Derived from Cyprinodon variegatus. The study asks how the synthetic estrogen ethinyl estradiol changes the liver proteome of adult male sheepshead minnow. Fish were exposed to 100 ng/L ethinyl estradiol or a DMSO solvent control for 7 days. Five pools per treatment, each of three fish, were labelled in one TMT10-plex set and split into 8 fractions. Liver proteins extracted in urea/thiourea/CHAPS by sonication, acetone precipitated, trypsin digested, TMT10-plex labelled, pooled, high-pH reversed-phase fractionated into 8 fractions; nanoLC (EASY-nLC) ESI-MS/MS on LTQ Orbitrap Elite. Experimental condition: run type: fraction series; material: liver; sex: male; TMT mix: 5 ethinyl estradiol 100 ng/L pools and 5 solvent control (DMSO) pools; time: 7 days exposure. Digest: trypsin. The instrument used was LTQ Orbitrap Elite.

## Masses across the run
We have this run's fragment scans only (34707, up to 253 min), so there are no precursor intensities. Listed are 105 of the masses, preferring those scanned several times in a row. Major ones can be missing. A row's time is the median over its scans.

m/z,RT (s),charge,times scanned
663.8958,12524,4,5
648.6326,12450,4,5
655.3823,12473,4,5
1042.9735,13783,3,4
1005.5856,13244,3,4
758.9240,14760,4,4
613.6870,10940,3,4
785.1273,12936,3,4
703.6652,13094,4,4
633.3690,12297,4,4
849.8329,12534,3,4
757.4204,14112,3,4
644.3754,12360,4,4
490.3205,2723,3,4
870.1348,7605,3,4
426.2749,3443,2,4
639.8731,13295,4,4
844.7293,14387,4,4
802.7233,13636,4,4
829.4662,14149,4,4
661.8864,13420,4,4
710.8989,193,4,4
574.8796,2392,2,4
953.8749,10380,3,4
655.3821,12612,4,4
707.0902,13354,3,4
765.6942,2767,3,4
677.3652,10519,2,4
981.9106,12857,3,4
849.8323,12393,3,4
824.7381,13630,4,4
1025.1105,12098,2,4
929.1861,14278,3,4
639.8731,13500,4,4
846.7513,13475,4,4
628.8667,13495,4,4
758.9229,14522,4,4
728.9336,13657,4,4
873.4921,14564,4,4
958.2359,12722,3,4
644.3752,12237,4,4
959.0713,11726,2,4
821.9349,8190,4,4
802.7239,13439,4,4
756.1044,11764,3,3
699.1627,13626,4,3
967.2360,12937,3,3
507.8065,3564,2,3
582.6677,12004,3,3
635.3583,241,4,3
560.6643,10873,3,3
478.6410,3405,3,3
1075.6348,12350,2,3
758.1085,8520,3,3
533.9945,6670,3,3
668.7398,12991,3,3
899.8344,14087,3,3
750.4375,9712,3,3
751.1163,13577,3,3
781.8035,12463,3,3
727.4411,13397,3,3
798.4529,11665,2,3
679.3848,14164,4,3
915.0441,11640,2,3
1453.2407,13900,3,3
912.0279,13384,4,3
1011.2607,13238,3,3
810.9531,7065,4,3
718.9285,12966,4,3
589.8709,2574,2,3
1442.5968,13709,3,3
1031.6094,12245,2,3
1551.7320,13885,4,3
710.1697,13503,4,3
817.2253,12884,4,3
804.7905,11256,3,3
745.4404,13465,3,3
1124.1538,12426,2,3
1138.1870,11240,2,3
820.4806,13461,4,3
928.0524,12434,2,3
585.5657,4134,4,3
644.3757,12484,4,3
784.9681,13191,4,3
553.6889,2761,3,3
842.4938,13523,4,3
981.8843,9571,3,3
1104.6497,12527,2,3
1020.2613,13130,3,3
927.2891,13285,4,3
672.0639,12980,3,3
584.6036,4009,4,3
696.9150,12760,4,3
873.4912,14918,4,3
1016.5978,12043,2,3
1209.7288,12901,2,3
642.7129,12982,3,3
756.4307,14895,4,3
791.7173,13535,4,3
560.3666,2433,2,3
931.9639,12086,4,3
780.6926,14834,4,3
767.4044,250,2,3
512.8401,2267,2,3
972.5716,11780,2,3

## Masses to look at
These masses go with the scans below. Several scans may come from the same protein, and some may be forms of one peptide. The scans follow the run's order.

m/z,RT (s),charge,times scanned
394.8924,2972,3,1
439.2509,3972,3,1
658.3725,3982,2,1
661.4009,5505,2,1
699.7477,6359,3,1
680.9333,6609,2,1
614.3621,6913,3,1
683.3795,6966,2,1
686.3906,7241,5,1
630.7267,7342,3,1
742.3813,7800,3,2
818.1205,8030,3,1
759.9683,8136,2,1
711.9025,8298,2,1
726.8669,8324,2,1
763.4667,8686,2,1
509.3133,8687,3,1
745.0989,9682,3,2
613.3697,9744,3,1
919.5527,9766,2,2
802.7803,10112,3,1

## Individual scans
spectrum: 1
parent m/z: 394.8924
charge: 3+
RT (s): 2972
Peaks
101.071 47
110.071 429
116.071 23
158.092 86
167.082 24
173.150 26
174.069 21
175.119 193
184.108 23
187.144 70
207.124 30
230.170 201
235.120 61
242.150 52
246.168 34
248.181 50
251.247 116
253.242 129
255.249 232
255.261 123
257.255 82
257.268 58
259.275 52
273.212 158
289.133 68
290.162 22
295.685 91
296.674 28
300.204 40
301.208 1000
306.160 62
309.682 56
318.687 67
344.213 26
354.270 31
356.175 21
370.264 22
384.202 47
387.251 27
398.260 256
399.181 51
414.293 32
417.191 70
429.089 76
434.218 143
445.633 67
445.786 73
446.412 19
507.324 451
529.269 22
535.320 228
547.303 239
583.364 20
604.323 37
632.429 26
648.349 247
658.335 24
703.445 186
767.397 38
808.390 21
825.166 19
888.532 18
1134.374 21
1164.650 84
Best candidate: [TMT6plex]-APHTLQMR (very strong, 99%)
Source protein: Acetyl-CoA acetyltransferase 2 (A0A3Q2DLV3)
Peak annotations:
mz,ion
175.119,y_1
306.160,y_2
434.218,y_3
547.303,y_4
648.349,y_5
301.208,b_1
398.260,b_2
535.320,b_3
318.687,b_4^2
158.092,y_1-17
289.133,y_2-17
417.191,y_3-17
767.397,y_6-18
384.202,y_6-18^2
309.682,b_4-18^2
273.212,a_1
370.264,a_2
507.324,a_3
207.124,PH-28 internal
235.120,PH internal
242.150,LQ internal
101.071,imm(Q)
110.071,imm(H)
230.170,whole tag

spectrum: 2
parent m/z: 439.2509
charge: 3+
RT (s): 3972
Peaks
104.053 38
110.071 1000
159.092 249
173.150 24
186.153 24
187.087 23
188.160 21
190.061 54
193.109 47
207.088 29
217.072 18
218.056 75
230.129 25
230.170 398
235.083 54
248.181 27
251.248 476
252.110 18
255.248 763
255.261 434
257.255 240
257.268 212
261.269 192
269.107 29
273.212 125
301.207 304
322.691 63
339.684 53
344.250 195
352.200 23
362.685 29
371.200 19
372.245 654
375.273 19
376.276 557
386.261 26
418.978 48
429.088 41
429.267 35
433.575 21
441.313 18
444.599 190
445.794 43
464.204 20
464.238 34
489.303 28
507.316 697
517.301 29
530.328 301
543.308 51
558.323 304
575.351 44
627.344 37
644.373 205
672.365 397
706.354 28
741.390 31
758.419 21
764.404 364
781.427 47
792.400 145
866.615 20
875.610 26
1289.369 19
Best candidate: [TMT6plex]-AAWNHMK[TMT6plex] (very strong, 99%)
Source protein: Peroxisomal multifunctional enzyme type 2 (A0A3Q2GPE7)
Peak annotations:
mz,ion
376.276,y_1
507.316,y_2
644.373,y_3
322.691,y_3^2
758.419,y_4
301.207,b_1
372.245,b_2
558.323,b_3
672.365,b_4
489.303,y_2-18
627.344,y_3-17
741.390,y_4-17
371.200,y_4-17^2
464.238,y_5-17^2
792.400,b_5-17
273.212,a_1
344.250,a_2
530.328,a_3
433.575,parent-17^3
252.110,NH internal
269.107,HM internal
104.053,imm(M)
110.071,imm(H)
159.092,imm(W)
230.170,whole tag

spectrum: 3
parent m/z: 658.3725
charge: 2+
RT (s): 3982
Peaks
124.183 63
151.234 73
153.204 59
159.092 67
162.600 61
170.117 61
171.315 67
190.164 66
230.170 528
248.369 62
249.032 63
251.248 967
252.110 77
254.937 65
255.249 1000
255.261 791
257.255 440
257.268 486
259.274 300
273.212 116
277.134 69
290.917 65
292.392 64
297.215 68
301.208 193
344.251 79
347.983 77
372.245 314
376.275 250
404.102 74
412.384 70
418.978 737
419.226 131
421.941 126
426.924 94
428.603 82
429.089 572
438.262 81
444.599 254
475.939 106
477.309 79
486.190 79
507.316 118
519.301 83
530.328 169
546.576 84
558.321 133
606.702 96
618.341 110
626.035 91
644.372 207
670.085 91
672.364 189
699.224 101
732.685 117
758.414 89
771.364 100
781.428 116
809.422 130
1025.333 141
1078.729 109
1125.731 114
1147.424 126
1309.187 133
The same neutral mass as scan 2, in a different charge state and at about the same time. The peaks in common include scan 2's b_1, b_2, b_3, b_4, y_1, y_2, y_3 and y_4.
Best candidate: [TMT6plex]-AAWNHMK[TMT6plex] (very strong, 99%)
Source protein: Peroxisomal multifunctional enzyme type 2 (A0A3Q2GPE7)
Peak annotations:
mz,ion
376.275,y_1
507.316,y_2
644.372,y_3
758.414,y_4
301.208,b_1
372.245,b_2
558.321,b_3
672.364,b_4
809.422,b_5
273.212,a_1
344.251,a_2
530.328,a_3
781.428,a_5
159.092,imm(W)
230.170,whole tag

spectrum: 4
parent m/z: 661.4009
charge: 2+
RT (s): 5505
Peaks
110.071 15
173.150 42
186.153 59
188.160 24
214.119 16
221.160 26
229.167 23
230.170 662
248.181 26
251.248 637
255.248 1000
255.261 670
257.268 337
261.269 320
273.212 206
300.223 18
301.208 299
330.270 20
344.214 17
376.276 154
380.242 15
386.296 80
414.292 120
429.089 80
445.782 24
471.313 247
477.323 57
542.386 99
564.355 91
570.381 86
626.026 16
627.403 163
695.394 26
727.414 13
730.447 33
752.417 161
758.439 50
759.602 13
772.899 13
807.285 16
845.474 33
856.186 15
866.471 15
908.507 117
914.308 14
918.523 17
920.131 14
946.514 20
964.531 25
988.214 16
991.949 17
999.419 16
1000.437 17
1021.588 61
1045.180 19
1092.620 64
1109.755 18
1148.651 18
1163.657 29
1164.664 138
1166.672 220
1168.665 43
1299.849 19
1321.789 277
Best candidate: [TMT6plex]-ALGVGMSTK[TMT6plex] (very strong, 99%)
Source protein: Peroxisomal multifunctional enzyme type 2 (A0A3Q2GPE7)
Peak annotations:
mz,ion
376.276,y_1
477.323,y_2
564.355,y_3
695.394,y_4
752.417,y_5
908.507,y_7
1021.588,y_8
301.208,b_1
414.292,b_2
471.313,b_3
570.381,b_4
627.403,b_5
758.439,b_6
845.474,b_7
946.514,b_8
273.212,a_1
386.296,a_2
542.386,a_4
730.447,a_6
918.523,a_8
1321.789,parent
214.119,GVG internal
230.170,whole tag

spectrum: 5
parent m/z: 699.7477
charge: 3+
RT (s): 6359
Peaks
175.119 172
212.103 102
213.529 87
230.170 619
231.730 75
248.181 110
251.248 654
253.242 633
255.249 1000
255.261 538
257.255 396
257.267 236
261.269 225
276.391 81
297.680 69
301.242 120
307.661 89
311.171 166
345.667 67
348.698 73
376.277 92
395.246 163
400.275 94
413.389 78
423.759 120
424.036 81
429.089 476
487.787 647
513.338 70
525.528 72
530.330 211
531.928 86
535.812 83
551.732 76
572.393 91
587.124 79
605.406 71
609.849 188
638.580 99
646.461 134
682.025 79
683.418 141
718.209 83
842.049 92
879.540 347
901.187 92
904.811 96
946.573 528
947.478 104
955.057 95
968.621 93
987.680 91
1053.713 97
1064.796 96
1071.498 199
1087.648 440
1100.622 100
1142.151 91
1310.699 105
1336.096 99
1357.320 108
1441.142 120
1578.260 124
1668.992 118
Best candidate: [TMT6plex]-SK[TMT6plex]DGQIMPVPNVVVR (very strong, 99%)
Source protein: Regulator of chromosome condensation 2 (A0A3Q2DG92)
Peak annotations:
mz,ion
175.119,y_1
683.418,y_6
879.540,y_8
395.246,b_3^2
423.759,b_4^2
487.787,b_5^2
1087.648,b_6
609.849,b_7^2
535.812,b_6-17^2
646.461,a_2
311.171,VPN internal
230.170,whole tag

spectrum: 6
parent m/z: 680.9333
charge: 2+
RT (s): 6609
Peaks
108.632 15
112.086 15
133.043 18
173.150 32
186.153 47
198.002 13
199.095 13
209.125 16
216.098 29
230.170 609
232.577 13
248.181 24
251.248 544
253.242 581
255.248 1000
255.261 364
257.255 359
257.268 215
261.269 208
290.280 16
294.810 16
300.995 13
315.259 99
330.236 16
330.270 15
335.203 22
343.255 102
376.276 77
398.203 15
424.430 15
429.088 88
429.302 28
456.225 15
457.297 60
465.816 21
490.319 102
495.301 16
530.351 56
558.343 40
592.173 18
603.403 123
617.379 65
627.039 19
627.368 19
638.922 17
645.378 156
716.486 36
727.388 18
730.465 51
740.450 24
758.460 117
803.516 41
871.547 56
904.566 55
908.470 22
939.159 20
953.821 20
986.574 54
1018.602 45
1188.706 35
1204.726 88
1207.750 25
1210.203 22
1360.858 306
Best candidate: [TMT6plex]-LNTSILNK[TMT6plex] (very strong, 99%)
Source protein: DNA topoisomerase I (A0A3Q2C6M7)
Peak annotations:
mz,ion
376.276,y_1
490.319,y_2
603.403,y_3
716.486,y_4
803.516,y_5
904.566,y_6
1018.602,y_7
343.255,b_1
457.297,b_2
558.343,b_3
645.378,b_4
758.460,b_5
871.547,b_6
627.368,b_4-18
740.450,b_5-18
315.259,a_1
429.302,a_2
530.351,a_3
617.379,a_4
730.465,a_5
1360.858,parent
230.170,whole tag

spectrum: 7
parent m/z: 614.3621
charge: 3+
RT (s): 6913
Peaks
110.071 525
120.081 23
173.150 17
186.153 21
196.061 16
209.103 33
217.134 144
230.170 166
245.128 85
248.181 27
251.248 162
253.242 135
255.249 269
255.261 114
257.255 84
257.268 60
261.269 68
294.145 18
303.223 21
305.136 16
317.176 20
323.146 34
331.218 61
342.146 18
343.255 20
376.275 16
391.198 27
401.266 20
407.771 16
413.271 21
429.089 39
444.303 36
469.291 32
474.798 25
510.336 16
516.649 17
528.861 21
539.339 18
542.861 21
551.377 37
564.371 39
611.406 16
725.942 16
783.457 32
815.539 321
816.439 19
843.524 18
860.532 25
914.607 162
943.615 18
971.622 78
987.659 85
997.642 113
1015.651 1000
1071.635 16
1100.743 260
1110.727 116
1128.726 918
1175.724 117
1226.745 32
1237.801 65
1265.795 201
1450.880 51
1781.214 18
Best candidate: [TMT6plex]-IK[TMT6plex]DVTIHANPFAG (very strong, 99%)
Source protein: Peptidyl-prolyl cis-trans isomerase (A0A3Q2CSC6)
Peak annotations:
mz,ion
294.145,y_3
391.198,y_4
343.255,b_1
815.539,b_3
914.607,b_4
1015.651,b_5
1128.726,b_6
1265.795,b_7
1450.880,b_9
725.942,b_9^2
997.642,b_5-18
1110.727,b_6-18
987.659,a_5
1100.743,a_6
1237.801,a_7
209.103,HA internal
217.134,PF-28 internal
245.128,PF internal
323.146,HAN internal
110.071,imm(H)
120.081,imm(F)
230.170,whole tag

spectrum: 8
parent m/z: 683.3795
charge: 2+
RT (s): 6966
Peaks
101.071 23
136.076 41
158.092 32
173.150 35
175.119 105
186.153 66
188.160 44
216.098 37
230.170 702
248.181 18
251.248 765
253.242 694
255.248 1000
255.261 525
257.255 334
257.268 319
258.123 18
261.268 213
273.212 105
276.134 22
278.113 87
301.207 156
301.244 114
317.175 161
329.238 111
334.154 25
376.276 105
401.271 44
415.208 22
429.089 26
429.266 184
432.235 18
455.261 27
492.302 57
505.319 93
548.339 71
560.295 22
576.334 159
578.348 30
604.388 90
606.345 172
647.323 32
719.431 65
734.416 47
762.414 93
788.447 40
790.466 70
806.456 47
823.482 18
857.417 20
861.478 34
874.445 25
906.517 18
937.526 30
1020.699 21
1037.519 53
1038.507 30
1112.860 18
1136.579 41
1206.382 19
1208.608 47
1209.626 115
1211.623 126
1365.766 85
Best candidate: [TMT6plex]-VYNISQWAR (strong, 90%)
Source protein: acyl-CoA (8-3)-desaturase (A0A3Q2CEN4)
Peak annotations:
mz,ion
175.119,y_1
432.235,y_3
560.295,y_4
647.323,y_5
874.445,y_7
1037.519,y_8
329.238,b_1
492.302,b_2
606.345,b_3
719.431,b_4
806.456,b_5
158.092,y_1-17
415.208,y_3-17
857.417,y_7-17
788.447,b_5-18
301.244,a_1
578.348,a_3
101.071,imm(Q)
136.076,imm(Y)
230.170,whole tag

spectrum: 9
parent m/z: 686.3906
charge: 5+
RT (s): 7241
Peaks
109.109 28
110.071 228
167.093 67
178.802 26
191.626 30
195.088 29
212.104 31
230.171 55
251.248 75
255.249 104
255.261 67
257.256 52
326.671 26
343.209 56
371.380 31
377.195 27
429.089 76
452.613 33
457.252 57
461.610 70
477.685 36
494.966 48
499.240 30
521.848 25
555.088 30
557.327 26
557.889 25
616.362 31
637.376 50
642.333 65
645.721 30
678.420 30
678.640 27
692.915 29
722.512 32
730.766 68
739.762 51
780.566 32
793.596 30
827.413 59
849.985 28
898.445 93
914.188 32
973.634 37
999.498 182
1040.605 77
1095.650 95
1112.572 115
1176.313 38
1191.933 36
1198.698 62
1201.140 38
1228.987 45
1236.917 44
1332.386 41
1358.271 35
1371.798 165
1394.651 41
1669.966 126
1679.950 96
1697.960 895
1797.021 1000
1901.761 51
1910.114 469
Best candidate: [TMT6plex]-RAEVK[TMT6plex]PNEVSEVIIGHVLTAGQGQNPAR (very strong, 99%)
Source protein: Acetyl-CoA acetyltransferase 2 (A0A3Q2DLV3)
Peak annotations:
mz,ion
343.209,y_3
457.252,y_4
642.333,y_6
827.413,y_8
898.445,y_9
999.498,y_10
1112.572,y_11
521.848,b_5^2
461.610,b_8^3
1697.960,b_11
1797.021,b_12
1910.114,b_13
637.376,b_13^3
1040.605,b_15^2
739.762,b_16^3
1679.950,b_11-18
1669.966,a_11
167.093,GH-28 internal
195.088,GH internal
212.104,PN internal
110.071,imm(H)
230.171,whole tag

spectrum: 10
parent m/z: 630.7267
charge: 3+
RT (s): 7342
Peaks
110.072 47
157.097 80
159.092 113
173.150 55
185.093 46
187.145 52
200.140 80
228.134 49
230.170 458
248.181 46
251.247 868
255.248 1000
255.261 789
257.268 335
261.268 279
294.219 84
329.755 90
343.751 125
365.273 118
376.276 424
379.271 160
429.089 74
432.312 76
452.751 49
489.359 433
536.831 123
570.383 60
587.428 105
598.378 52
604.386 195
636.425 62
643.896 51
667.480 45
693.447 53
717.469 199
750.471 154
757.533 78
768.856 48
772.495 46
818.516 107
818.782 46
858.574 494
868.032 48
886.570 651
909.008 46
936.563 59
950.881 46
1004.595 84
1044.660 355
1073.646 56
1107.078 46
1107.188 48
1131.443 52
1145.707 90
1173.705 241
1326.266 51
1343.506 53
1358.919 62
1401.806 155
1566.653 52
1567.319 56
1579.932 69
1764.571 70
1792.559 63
Best candidate: [TMT6plex]-K[TMT6plex]VAEWTIDLK[TMT6plex] (very strong, 99%)
Source protein: Peroxisomal multifunctional enzyme type 2 (A0A3Q2GPE7)
Peak annotations:
mz,ion
376.276,y_1
489.359,y_2
604.386,y_3
717.469,y_4
818.516,y_5
1004.595,y_6
587.428,b_1
294.219,b_1^2
343.751,b_2^2
757.533,b_3
379.271,b_3^2
886.570,b_4
536.831,b_5^2
1173.705,b_6
643.896,b_7^2
1401.806,b_8
1145.707,a_6
159.092,imm(W)
230.170,whole tag

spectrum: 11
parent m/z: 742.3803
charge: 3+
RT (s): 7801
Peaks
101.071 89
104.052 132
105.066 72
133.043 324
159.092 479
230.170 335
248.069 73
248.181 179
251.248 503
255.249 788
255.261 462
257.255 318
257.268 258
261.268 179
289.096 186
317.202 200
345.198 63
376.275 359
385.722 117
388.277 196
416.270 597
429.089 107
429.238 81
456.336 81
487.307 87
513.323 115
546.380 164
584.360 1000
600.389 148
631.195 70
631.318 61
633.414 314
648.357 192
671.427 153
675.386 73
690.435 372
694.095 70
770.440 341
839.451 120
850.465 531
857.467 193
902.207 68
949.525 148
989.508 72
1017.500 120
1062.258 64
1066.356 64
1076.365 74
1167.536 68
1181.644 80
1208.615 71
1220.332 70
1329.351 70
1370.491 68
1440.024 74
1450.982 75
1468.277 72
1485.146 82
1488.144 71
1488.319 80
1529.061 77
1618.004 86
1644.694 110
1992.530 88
Best candidate: [TMT6plex]-SVPAWSC[Carbamidomethyl]QMVC[Carbamidomethyl]GSGLK[TMT6plex] (very strong, 99%)
Source protein: Acetyl-CoA acetyltransferase 2 (A0A3Q2DLV3)
Peak annotations:
mz,ion
376.275,y_1
546.380,y_3
633.414,y_4
690.435,y_5
850.465,y_6
949.525,y_7
317.202,b_1
416.270,b_2
513.323,b_3
584.360,b_4
770.440,b_5
857.467,b_6
1017.500,b_7
388.277,a_2
989.508,a_7
248.069,SC[Carbamidomethyl] internal
289.096,C[Carbamidomethyl]Q internal
101.071,imm(Q)
104.052,imm(M)
133.043,imm(C(cam))
159.092,imm(W)
230.170,whole tag

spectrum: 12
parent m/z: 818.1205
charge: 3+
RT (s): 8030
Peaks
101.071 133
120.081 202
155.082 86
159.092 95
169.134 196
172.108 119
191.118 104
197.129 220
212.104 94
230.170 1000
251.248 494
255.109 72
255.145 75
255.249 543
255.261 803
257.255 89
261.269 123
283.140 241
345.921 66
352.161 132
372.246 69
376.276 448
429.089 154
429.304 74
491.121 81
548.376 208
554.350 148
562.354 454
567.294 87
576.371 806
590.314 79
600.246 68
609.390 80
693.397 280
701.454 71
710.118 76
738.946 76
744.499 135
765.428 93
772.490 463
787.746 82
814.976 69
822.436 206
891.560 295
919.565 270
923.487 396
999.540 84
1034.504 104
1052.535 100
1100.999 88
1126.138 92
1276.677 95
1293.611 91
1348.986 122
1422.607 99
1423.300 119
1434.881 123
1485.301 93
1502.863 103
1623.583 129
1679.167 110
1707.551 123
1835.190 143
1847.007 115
Best candidate: FAK[TMT6plex]PVFPGQSLQTEMWK[TMT6plex] (very strong, 99%)
Source protein: Peroxisomal multifunctional enzyme type 2 (A0A3Q2GPE7)
Peak annotations:
mz,ion
376.276,y_1
562.354,y_2
693.397,y_3
822.436,y_4
923.487,y_5
576.371,b_3
772.490,b_5
919.565,b_6
765.428,b_12^2
1034.504,y_6-17
191.118,a_2
548.376,a_3
744.499,a_5
891.560,a_6
283.140,PGQ internal
701.454,K[TMT6plex]PVF internal
101.071,imm(Q)
120.081,imm(F)
159.092,imm(W)
230.170,whole tag

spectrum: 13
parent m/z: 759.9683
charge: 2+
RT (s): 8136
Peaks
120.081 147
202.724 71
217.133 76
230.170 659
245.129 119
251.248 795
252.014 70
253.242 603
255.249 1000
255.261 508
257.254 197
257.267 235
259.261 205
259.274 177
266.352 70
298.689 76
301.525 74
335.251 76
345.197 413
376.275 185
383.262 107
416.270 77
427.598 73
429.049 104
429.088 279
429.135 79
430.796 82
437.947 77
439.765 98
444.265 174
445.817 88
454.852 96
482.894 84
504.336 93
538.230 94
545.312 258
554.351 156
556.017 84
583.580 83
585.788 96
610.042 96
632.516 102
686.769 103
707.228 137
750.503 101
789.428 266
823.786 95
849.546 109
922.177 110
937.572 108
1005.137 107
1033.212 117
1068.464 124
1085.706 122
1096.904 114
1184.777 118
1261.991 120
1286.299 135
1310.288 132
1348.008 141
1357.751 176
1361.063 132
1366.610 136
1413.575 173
Best candidate: [TMT6plex]-DVTPFILQK[TMT6plex] (moderate, 70%)
Source protein: Zgc:136858 (A0A3Q2CQH3), if the peptide is right
Peak annotations:
mz,ion
376.275,y_1
504.336,y_2
345.197,b_1
444.265,b_2
545.312,b_3
789.428,b_5
416.270,a_2
120.081,imm(F)
230.170,whole tag

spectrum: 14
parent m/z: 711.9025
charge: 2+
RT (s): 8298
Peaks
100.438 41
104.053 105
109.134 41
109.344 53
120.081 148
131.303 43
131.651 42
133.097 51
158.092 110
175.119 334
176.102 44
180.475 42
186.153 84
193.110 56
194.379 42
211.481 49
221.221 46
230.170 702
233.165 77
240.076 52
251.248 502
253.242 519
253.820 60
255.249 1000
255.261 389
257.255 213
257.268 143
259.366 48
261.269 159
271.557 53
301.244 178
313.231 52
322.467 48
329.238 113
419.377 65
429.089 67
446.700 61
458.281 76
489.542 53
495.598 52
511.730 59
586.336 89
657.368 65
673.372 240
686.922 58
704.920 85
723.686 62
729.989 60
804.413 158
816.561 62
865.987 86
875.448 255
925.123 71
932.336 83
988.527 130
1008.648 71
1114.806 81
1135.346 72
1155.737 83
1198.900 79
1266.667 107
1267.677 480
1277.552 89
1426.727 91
Best candidate: [TMT6plex]-VEQSMALFIR (very strong, 99%)
Source protein: Protein Z-dependent protease inhibitor-like (A0A3Q2FJJ5)
Peak annotations:
mz,ion
175.119,y_1
329.238,b_1
458.281,b_2
586.336,b_3
673.372,b_4
804.413,b_5
875.448,b_6
988.527,b_7
158.092,y_1-17
301.244,a_1
104.053,imm(M)
120.081,imm(F)
230.170,whole tag

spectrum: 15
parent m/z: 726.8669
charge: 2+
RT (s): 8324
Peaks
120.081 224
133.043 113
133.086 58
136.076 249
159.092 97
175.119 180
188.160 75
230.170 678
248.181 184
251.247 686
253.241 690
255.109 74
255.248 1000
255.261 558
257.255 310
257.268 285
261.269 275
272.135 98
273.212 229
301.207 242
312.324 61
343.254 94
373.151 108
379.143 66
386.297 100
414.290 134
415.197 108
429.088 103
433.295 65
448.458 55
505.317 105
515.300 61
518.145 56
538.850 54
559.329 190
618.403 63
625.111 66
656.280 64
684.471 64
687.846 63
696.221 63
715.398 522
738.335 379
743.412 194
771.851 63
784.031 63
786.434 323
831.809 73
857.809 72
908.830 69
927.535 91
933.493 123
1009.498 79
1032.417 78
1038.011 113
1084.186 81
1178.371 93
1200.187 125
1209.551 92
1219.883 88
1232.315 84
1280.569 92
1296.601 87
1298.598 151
Best candidate: [TMT6plex]-AIWDAFC[Carbamidomethyl]ANR (strong, 90%)
Source protein: Trafficking protein particle complex subunit 11 (A0A3Q2DCW3)
Peak annotations:
mz,ion
175.119,y_1
738.335,y_6
301.207,b_1
414.290,b_2
715.398,b_4
786.434,b_5
272.135,y_2-17
273.212,a_1
386.297,a_2
373.151,WDA internal
379.143,AFC[Carbamidomethyl] internal
415.197,IWD internal
120.081,imm(F)
133.043,imm(C(cam))
159.092,imm(W)
230.170,whole tag

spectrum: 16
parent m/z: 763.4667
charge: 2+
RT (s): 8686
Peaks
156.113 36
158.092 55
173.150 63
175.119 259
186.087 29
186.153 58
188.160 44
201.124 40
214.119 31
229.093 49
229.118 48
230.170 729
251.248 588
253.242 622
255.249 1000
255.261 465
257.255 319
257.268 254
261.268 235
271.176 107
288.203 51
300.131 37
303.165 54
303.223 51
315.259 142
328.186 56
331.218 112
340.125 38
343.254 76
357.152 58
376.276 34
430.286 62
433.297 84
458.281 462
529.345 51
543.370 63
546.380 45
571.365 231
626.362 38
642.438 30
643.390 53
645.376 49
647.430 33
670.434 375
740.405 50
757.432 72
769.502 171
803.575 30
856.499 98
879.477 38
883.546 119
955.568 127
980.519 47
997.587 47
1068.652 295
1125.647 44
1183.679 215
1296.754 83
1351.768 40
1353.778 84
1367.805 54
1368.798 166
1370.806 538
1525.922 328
Best candidate: [TMT6plex]-IDIVVNNAGILR (very strong, 99%)
Source protein: Peroxisomal multifunctional enzyme type 2 (A0A3Q2GPE7)
Peak annotations:
mz,ion
175.119,y_1
288.203,y_2
529.345,y_5
643.390,y_6
757.432,y_7
856.499,y_8
955.568,y_9
1068.652,y_10
1183.679,y_11
343.254,b_1
458.281,b_2
571.365,b_3
670.434,b_4
769.502,b_5
883.546,b_6
997.587,b_7
1125.647,b_9
158.092,y_1-17
271.176,y_2-17
626.362,y_6-17
740.405,y_7-17
315.259,a_1
430.286,a_2
543.370,a_3
642.438,a_4
1525.922,parent
300.131,NNA internal
328.186,DIV internal
357.152,NNAG internal
230.170,whole tag
Probably co-isolated: [TMT6plex]-TVTNSFTIGK[TMT6plex]/2 at m/z 763.45, with y_1 376.276, y_2 433.297, y_3 546.380, b_4 645.376, y_4 647.430, b_6 879.477, b_7 980.519

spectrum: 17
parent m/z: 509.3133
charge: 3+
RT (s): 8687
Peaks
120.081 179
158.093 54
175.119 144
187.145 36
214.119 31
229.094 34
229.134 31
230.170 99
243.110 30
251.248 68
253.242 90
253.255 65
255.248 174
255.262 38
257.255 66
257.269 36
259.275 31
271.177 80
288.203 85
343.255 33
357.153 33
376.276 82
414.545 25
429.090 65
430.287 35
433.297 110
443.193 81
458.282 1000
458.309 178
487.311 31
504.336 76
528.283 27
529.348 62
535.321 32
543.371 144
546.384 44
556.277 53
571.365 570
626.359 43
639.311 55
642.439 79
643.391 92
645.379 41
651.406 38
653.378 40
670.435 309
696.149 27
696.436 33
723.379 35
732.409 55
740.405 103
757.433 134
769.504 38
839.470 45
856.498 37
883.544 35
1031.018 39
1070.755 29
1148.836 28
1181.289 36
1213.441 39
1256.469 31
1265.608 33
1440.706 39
Same neutral mass as scan 16, in a different charge state and at about the same time. The peaks in common include that scan's b_5, b_6, y_1, y_2, y_5, y_6, y_7 and y_8.
Best candidate: [TMT6plex]-IDIVVNNAGILR (very strong, 99%)
Source protein: Peroxisomal multifunctional enzyme type 2 (A0A3Q2GPE7)
Peak annotations:
mz,ion
175.119,y_1
288.203,y_2
458.309,y_4
529.348,y_5
643.391,y_6
757.433,y_7
856.498,y_8
343.255,b_1
458.282,b_2
571.365,b_3
670.435,b_4
769.504,b_5
883.544,b_6
158.093,y_1-17
271.177,y_2-17
626.359,y_6-17
740.405,y_7-17
839.470,y_8-17
430.287,a_2
543.371,a_3
642.439,a_4
214.119,VN internal
229.094,NN internal
243.110,NAG internal
357.153,NNAG internal
230.170,whole tag

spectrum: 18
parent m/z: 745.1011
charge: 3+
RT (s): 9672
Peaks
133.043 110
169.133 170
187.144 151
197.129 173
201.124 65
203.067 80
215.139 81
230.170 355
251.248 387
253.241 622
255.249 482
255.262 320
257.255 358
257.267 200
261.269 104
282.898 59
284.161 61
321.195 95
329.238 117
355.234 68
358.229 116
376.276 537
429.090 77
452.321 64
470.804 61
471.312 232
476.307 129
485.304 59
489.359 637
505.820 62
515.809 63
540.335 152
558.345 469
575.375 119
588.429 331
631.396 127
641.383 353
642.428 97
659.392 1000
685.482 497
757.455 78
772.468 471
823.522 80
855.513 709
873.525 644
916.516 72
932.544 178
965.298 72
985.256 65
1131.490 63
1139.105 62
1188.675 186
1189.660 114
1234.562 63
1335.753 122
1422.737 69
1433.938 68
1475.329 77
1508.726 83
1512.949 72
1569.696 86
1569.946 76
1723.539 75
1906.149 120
Best candidate: [TMT6plex]-GALSTLTLSDLC[Carbamidomethyl]SPVIK[TMT6plex] (very strong, 99%)
Source protein: Acetyl-CoA acetyltransferase 2 (A0A3Q2DLV3)
Peak annotations:
mz,ion
376.276,y_1
489.359,y_2
588.429,y_3
685.482,y_4
932.544,y_6
358.229,b_2
471.312,b_3
558.345,b_4
659.392,b_5
873.525,b_7
1188.675,b_10
540.335,b_4-18
641.383,b_5-18
855.513,b_7-18
631.396,a_5
169.133,PV-28 internal
187.144,TL-28 internal
197.129,PV internal
201.124,LS internal
203.067,SD internal
215.139,TL internal
284.161,SPV internal
133.043,imm(C(cam))
230.170,whole tag

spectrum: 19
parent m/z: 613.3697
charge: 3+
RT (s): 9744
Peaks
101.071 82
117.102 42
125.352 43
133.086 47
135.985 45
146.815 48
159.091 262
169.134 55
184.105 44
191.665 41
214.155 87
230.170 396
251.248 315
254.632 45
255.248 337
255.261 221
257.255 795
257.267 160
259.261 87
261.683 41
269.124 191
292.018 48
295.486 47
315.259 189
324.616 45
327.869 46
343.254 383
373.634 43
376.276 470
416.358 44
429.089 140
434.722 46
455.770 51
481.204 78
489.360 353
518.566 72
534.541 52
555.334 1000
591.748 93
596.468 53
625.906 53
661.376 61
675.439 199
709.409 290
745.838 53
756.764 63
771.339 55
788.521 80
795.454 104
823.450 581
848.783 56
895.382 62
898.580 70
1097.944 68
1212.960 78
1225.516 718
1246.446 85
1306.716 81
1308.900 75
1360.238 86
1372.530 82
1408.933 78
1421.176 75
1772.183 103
Best candidate: [TMT6plex]-IPDPGNVQLWLK[TMT6plex] (very strong, 99%)
Source protein: Oxaloacetate tautomerase FAHD1, mitochondrial (A0A3Q2DQ84)
Peak annotations:
mz,ion
376.276,y_1
489.360,y_2
675.439,y_3
788.521,y_4
343.254,b_1
555.334,b_3
709.409,b_5
823.450,b_6
315.259,a_1
795.454,a_6
269.124,PGN internal
481.204,PDPGN internal
101.071,imm(Q)
159.091,imm(W)
230.170,whole tag

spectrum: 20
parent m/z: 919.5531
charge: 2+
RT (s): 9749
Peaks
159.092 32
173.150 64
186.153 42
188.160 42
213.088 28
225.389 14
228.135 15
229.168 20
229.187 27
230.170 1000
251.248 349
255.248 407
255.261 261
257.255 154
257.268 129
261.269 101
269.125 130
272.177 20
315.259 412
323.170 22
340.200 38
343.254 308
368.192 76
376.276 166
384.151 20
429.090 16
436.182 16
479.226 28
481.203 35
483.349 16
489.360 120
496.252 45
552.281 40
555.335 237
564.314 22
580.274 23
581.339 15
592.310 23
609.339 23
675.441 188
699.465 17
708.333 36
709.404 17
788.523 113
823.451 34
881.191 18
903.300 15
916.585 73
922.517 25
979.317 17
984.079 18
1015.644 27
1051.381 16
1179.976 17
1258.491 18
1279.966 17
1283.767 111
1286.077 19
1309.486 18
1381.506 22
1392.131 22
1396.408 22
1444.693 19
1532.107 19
The same neutral mass as scan 19, at another charge and at about the same time. Recurring here: scan 19's b_1, b_3, b_5, b_6, y_1, y_2, y_3 and y_4.
Best candidate: [TMT6plex]-IPDPGNVQLWLK[TMT6plex] (very strong, 99%)
Source protein: Oxaloacetate tautomerase FAHD1, mitochondrial (A0A3Q2DQ84)
Peak annotations:
mz,ion
376.276,y_1
489.360,y_2
675.441,y_3
788.523,y_4
916.585,y_5
1015.644,y_6
1283.767,y_9
343.254,b_1
555.335,b_3
709.404,b_5
823.451,b_6
922.517,b_7
315.259,a_1
269.125,PGN internal
368.192,PGNV internal
384.151,DPGN internal
481.203,PDPGN internal
496.252,PGNVQ internal
580.274,PDPGNV internal
609.339,PGNVQL internal
159.092,imm(W)
230.170,whole tag

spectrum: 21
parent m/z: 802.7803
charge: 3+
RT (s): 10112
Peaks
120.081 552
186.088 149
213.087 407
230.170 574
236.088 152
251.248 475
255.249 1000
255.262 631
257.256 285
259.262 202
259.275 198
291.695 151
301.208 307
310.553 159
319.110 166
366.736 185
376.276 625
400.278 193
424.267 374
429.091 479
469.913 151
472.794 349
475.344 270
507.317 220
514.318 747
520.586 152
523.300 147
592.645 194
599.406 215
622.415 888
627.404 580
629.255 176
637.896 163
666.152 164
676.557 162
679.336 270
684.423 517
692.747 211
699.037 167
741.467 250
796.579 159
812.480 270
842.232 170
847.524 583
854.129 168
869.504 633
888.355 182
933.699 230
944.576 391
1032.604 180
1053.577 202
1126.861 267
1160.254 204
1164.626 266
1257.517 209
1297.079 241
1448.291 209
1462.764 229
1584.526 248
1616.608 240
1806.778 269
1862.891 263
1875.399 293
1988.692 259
Best candidate: [TMT6plex]-AVNLGQGFPDFSPPQFVK[TMT6plex] (very strong, 99%)
Source protein: Kynurenine--oxoglutarate transaminase 3 (A0A3Q2FY75)
Peak annotations:
mz,ion
376.276,y_1
475.344,y_2
622.415,y_3
847.524,y_5
424.267,y_5^2
944.576,y_6
472.794,y_6^2
1053.577,y_17^2
301.208,b_1
400.278,b_2
514.318,b_3
627.404,b_4
684.423,b_5
812.480,b_6
869.504,b_7
1462.764,b_12
599.406,a_4
120.081,imm(F)
230.170,whole tag

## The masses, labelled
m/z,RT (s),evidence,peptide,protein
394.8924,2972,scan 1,[TMT6plex]-APHTLQMR,Acetyl-CoA acetyltransferase 2 (A0A3Q2DLV3)
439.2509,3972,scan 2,[TMT6plex]-AAWNHMK[TMT6plex],Peroxisomal multifunctional enzyme type 2 (A0A3Q2GPE7)
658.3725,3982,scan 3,[TMT6plex]-AAWNHMK[TMT6plex],Peroxisomal multifunctional enzyme type 2 (A0A3Q2GPE7)
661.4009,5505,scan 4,[TMT6plex]-ALGVGMSTK[TMT6plex],Peroxisomal multifunctional enzyme type 2 (A0A3Q2GPE7)
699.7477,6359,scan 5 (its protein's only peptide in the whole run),[TMT6plex]-SK[TMT6plex]DGQIMPVPNVVVR,Regulator of chromosome condensation 2 (A0A3Q2DG92) (rests on one peptide)
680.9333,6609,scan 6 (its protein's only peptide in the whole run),[TMT6plex]-LNTSILNK[TMT6plex],DNA topoisomerase I (A0A3Q2C6M7) (rests on one peptide)
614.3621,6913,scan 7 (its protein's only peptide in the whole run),[TMT6plex]-IK[TMT6plex]DVTIHANPFAG,Peptidyl-prolyl cis-trans isomerase (A0A3Q2CSC6) (rests on one peptide)
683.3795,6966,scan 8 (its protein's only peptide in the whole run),[TMT6plex]-VYNISQWAR,acyl-CoA (8-3)-desaturase (A0A3Q2CEN4) (rests on one peptide)
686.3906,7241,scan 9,[TMT6plex]-RAEVK[TMT6plex]PNEVSEVIIGHVLTAGQGQNPAR,Acetyl-CoA acetyltransferase 2 (A0A3Q2DLV3)
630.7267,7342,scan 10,[TMT6plex]-K[TMT6plex]VAEWTIDLK[TMT6plex],Peroxisomal multifunctional enzyme type 2 (A0A3Q2GPE7)
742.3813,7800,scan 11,[TMT6plex]-SVPAWSC[Carbamidomethyl]QMVC[Carbamidomethyl]GSGLK[TMT6plex],Acetyl-CoA acetyltransferase 2 (A0A3Q2DLV3)
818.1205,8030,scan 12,FAK[TMT6plex]PVFPGQSLQTEMWK[TMT6plex],Peroxisomal multifunctional enzyme type 2 (A0A3Q2GPE7)
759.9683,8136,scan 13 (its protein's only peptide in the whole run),[TMT6plex]-DVTPFILQK[TMT6plex] (uncertain),"Zgc:136858 (A0A3Q2CQH3), if the peptide is right (rests on one peptide)"
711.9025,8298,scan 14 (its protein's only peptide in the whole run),[TMT6plex]-VEQSMALFIR,Protein Z-dependent protease inhibitor-like (A0A3Q2FJJ5) (rests on one peptide)
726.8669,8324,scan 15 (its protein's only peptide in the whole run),[TMT6plex]-AIWDAFC[Carbamidomethyl]ANR,Trafficking protein particle complex subunit 11 (A0A3Q2DCW3) (rests on one peptide)
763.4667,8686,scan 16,[TMT6plex]-IDIVVNNAGILR,Peroxisomal multifunctional enzyme type 2 (A0A3Q2GPE7)
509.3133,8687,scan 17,[TMT6plex]-IDIVVNNAGILR,Peroxisomal multifunctional enzyme type 2 (A0A3Q2GPE7)
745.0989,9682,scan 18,[TMT6plex]-GALSTLTLSDLC[Carbamidomethyl]SPVIK[TMT6plex],Acetyl-CoA acetyltransferase 2 (A0A3Q2DLV3)
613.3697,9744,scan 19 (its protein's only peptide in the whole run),[TMT6plex]-IPDPGNVQLWLK[TMT6plex],"Oxaloacetate tautomerase FAHD1, mitochondrial (A0A3Q2DQ84) (rests on one peptide)"
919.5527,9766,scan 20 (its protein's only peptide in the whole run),[TMT6plex]-IPDPGNVQLWLK[TMT6plex],"Oxaloacetate tautomerase FAHD1, mitochondrial (A0A3Q2DQ84) (rests on one peptide)"
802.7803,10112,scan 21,[TMT6plex]-AVNLGQGFPDFSPPQFVK[TMT6plex],Kynurenine--oxoglutarate transaminase 3 (A0A3Q2FY75)

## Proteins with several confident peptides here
- Scans 1, 9, 11 and 18: 4 peptides of Acetyl-CoA acetyltransferase 2 (A0A3Q2DLV3). These scans cover residues 21-37, 42-69, 80-95 and 123-130 of its 438 residues.
- Scans 2, 3, 4, 10, 12, 16 and 17: 5 peptides of Peroxisomal multifunctional enzyme type 2 (A0A3Q2GPE7). These scans cover residues 91-102, 131-137, 349-357, 564-580 and 661-670 of its 737 residues.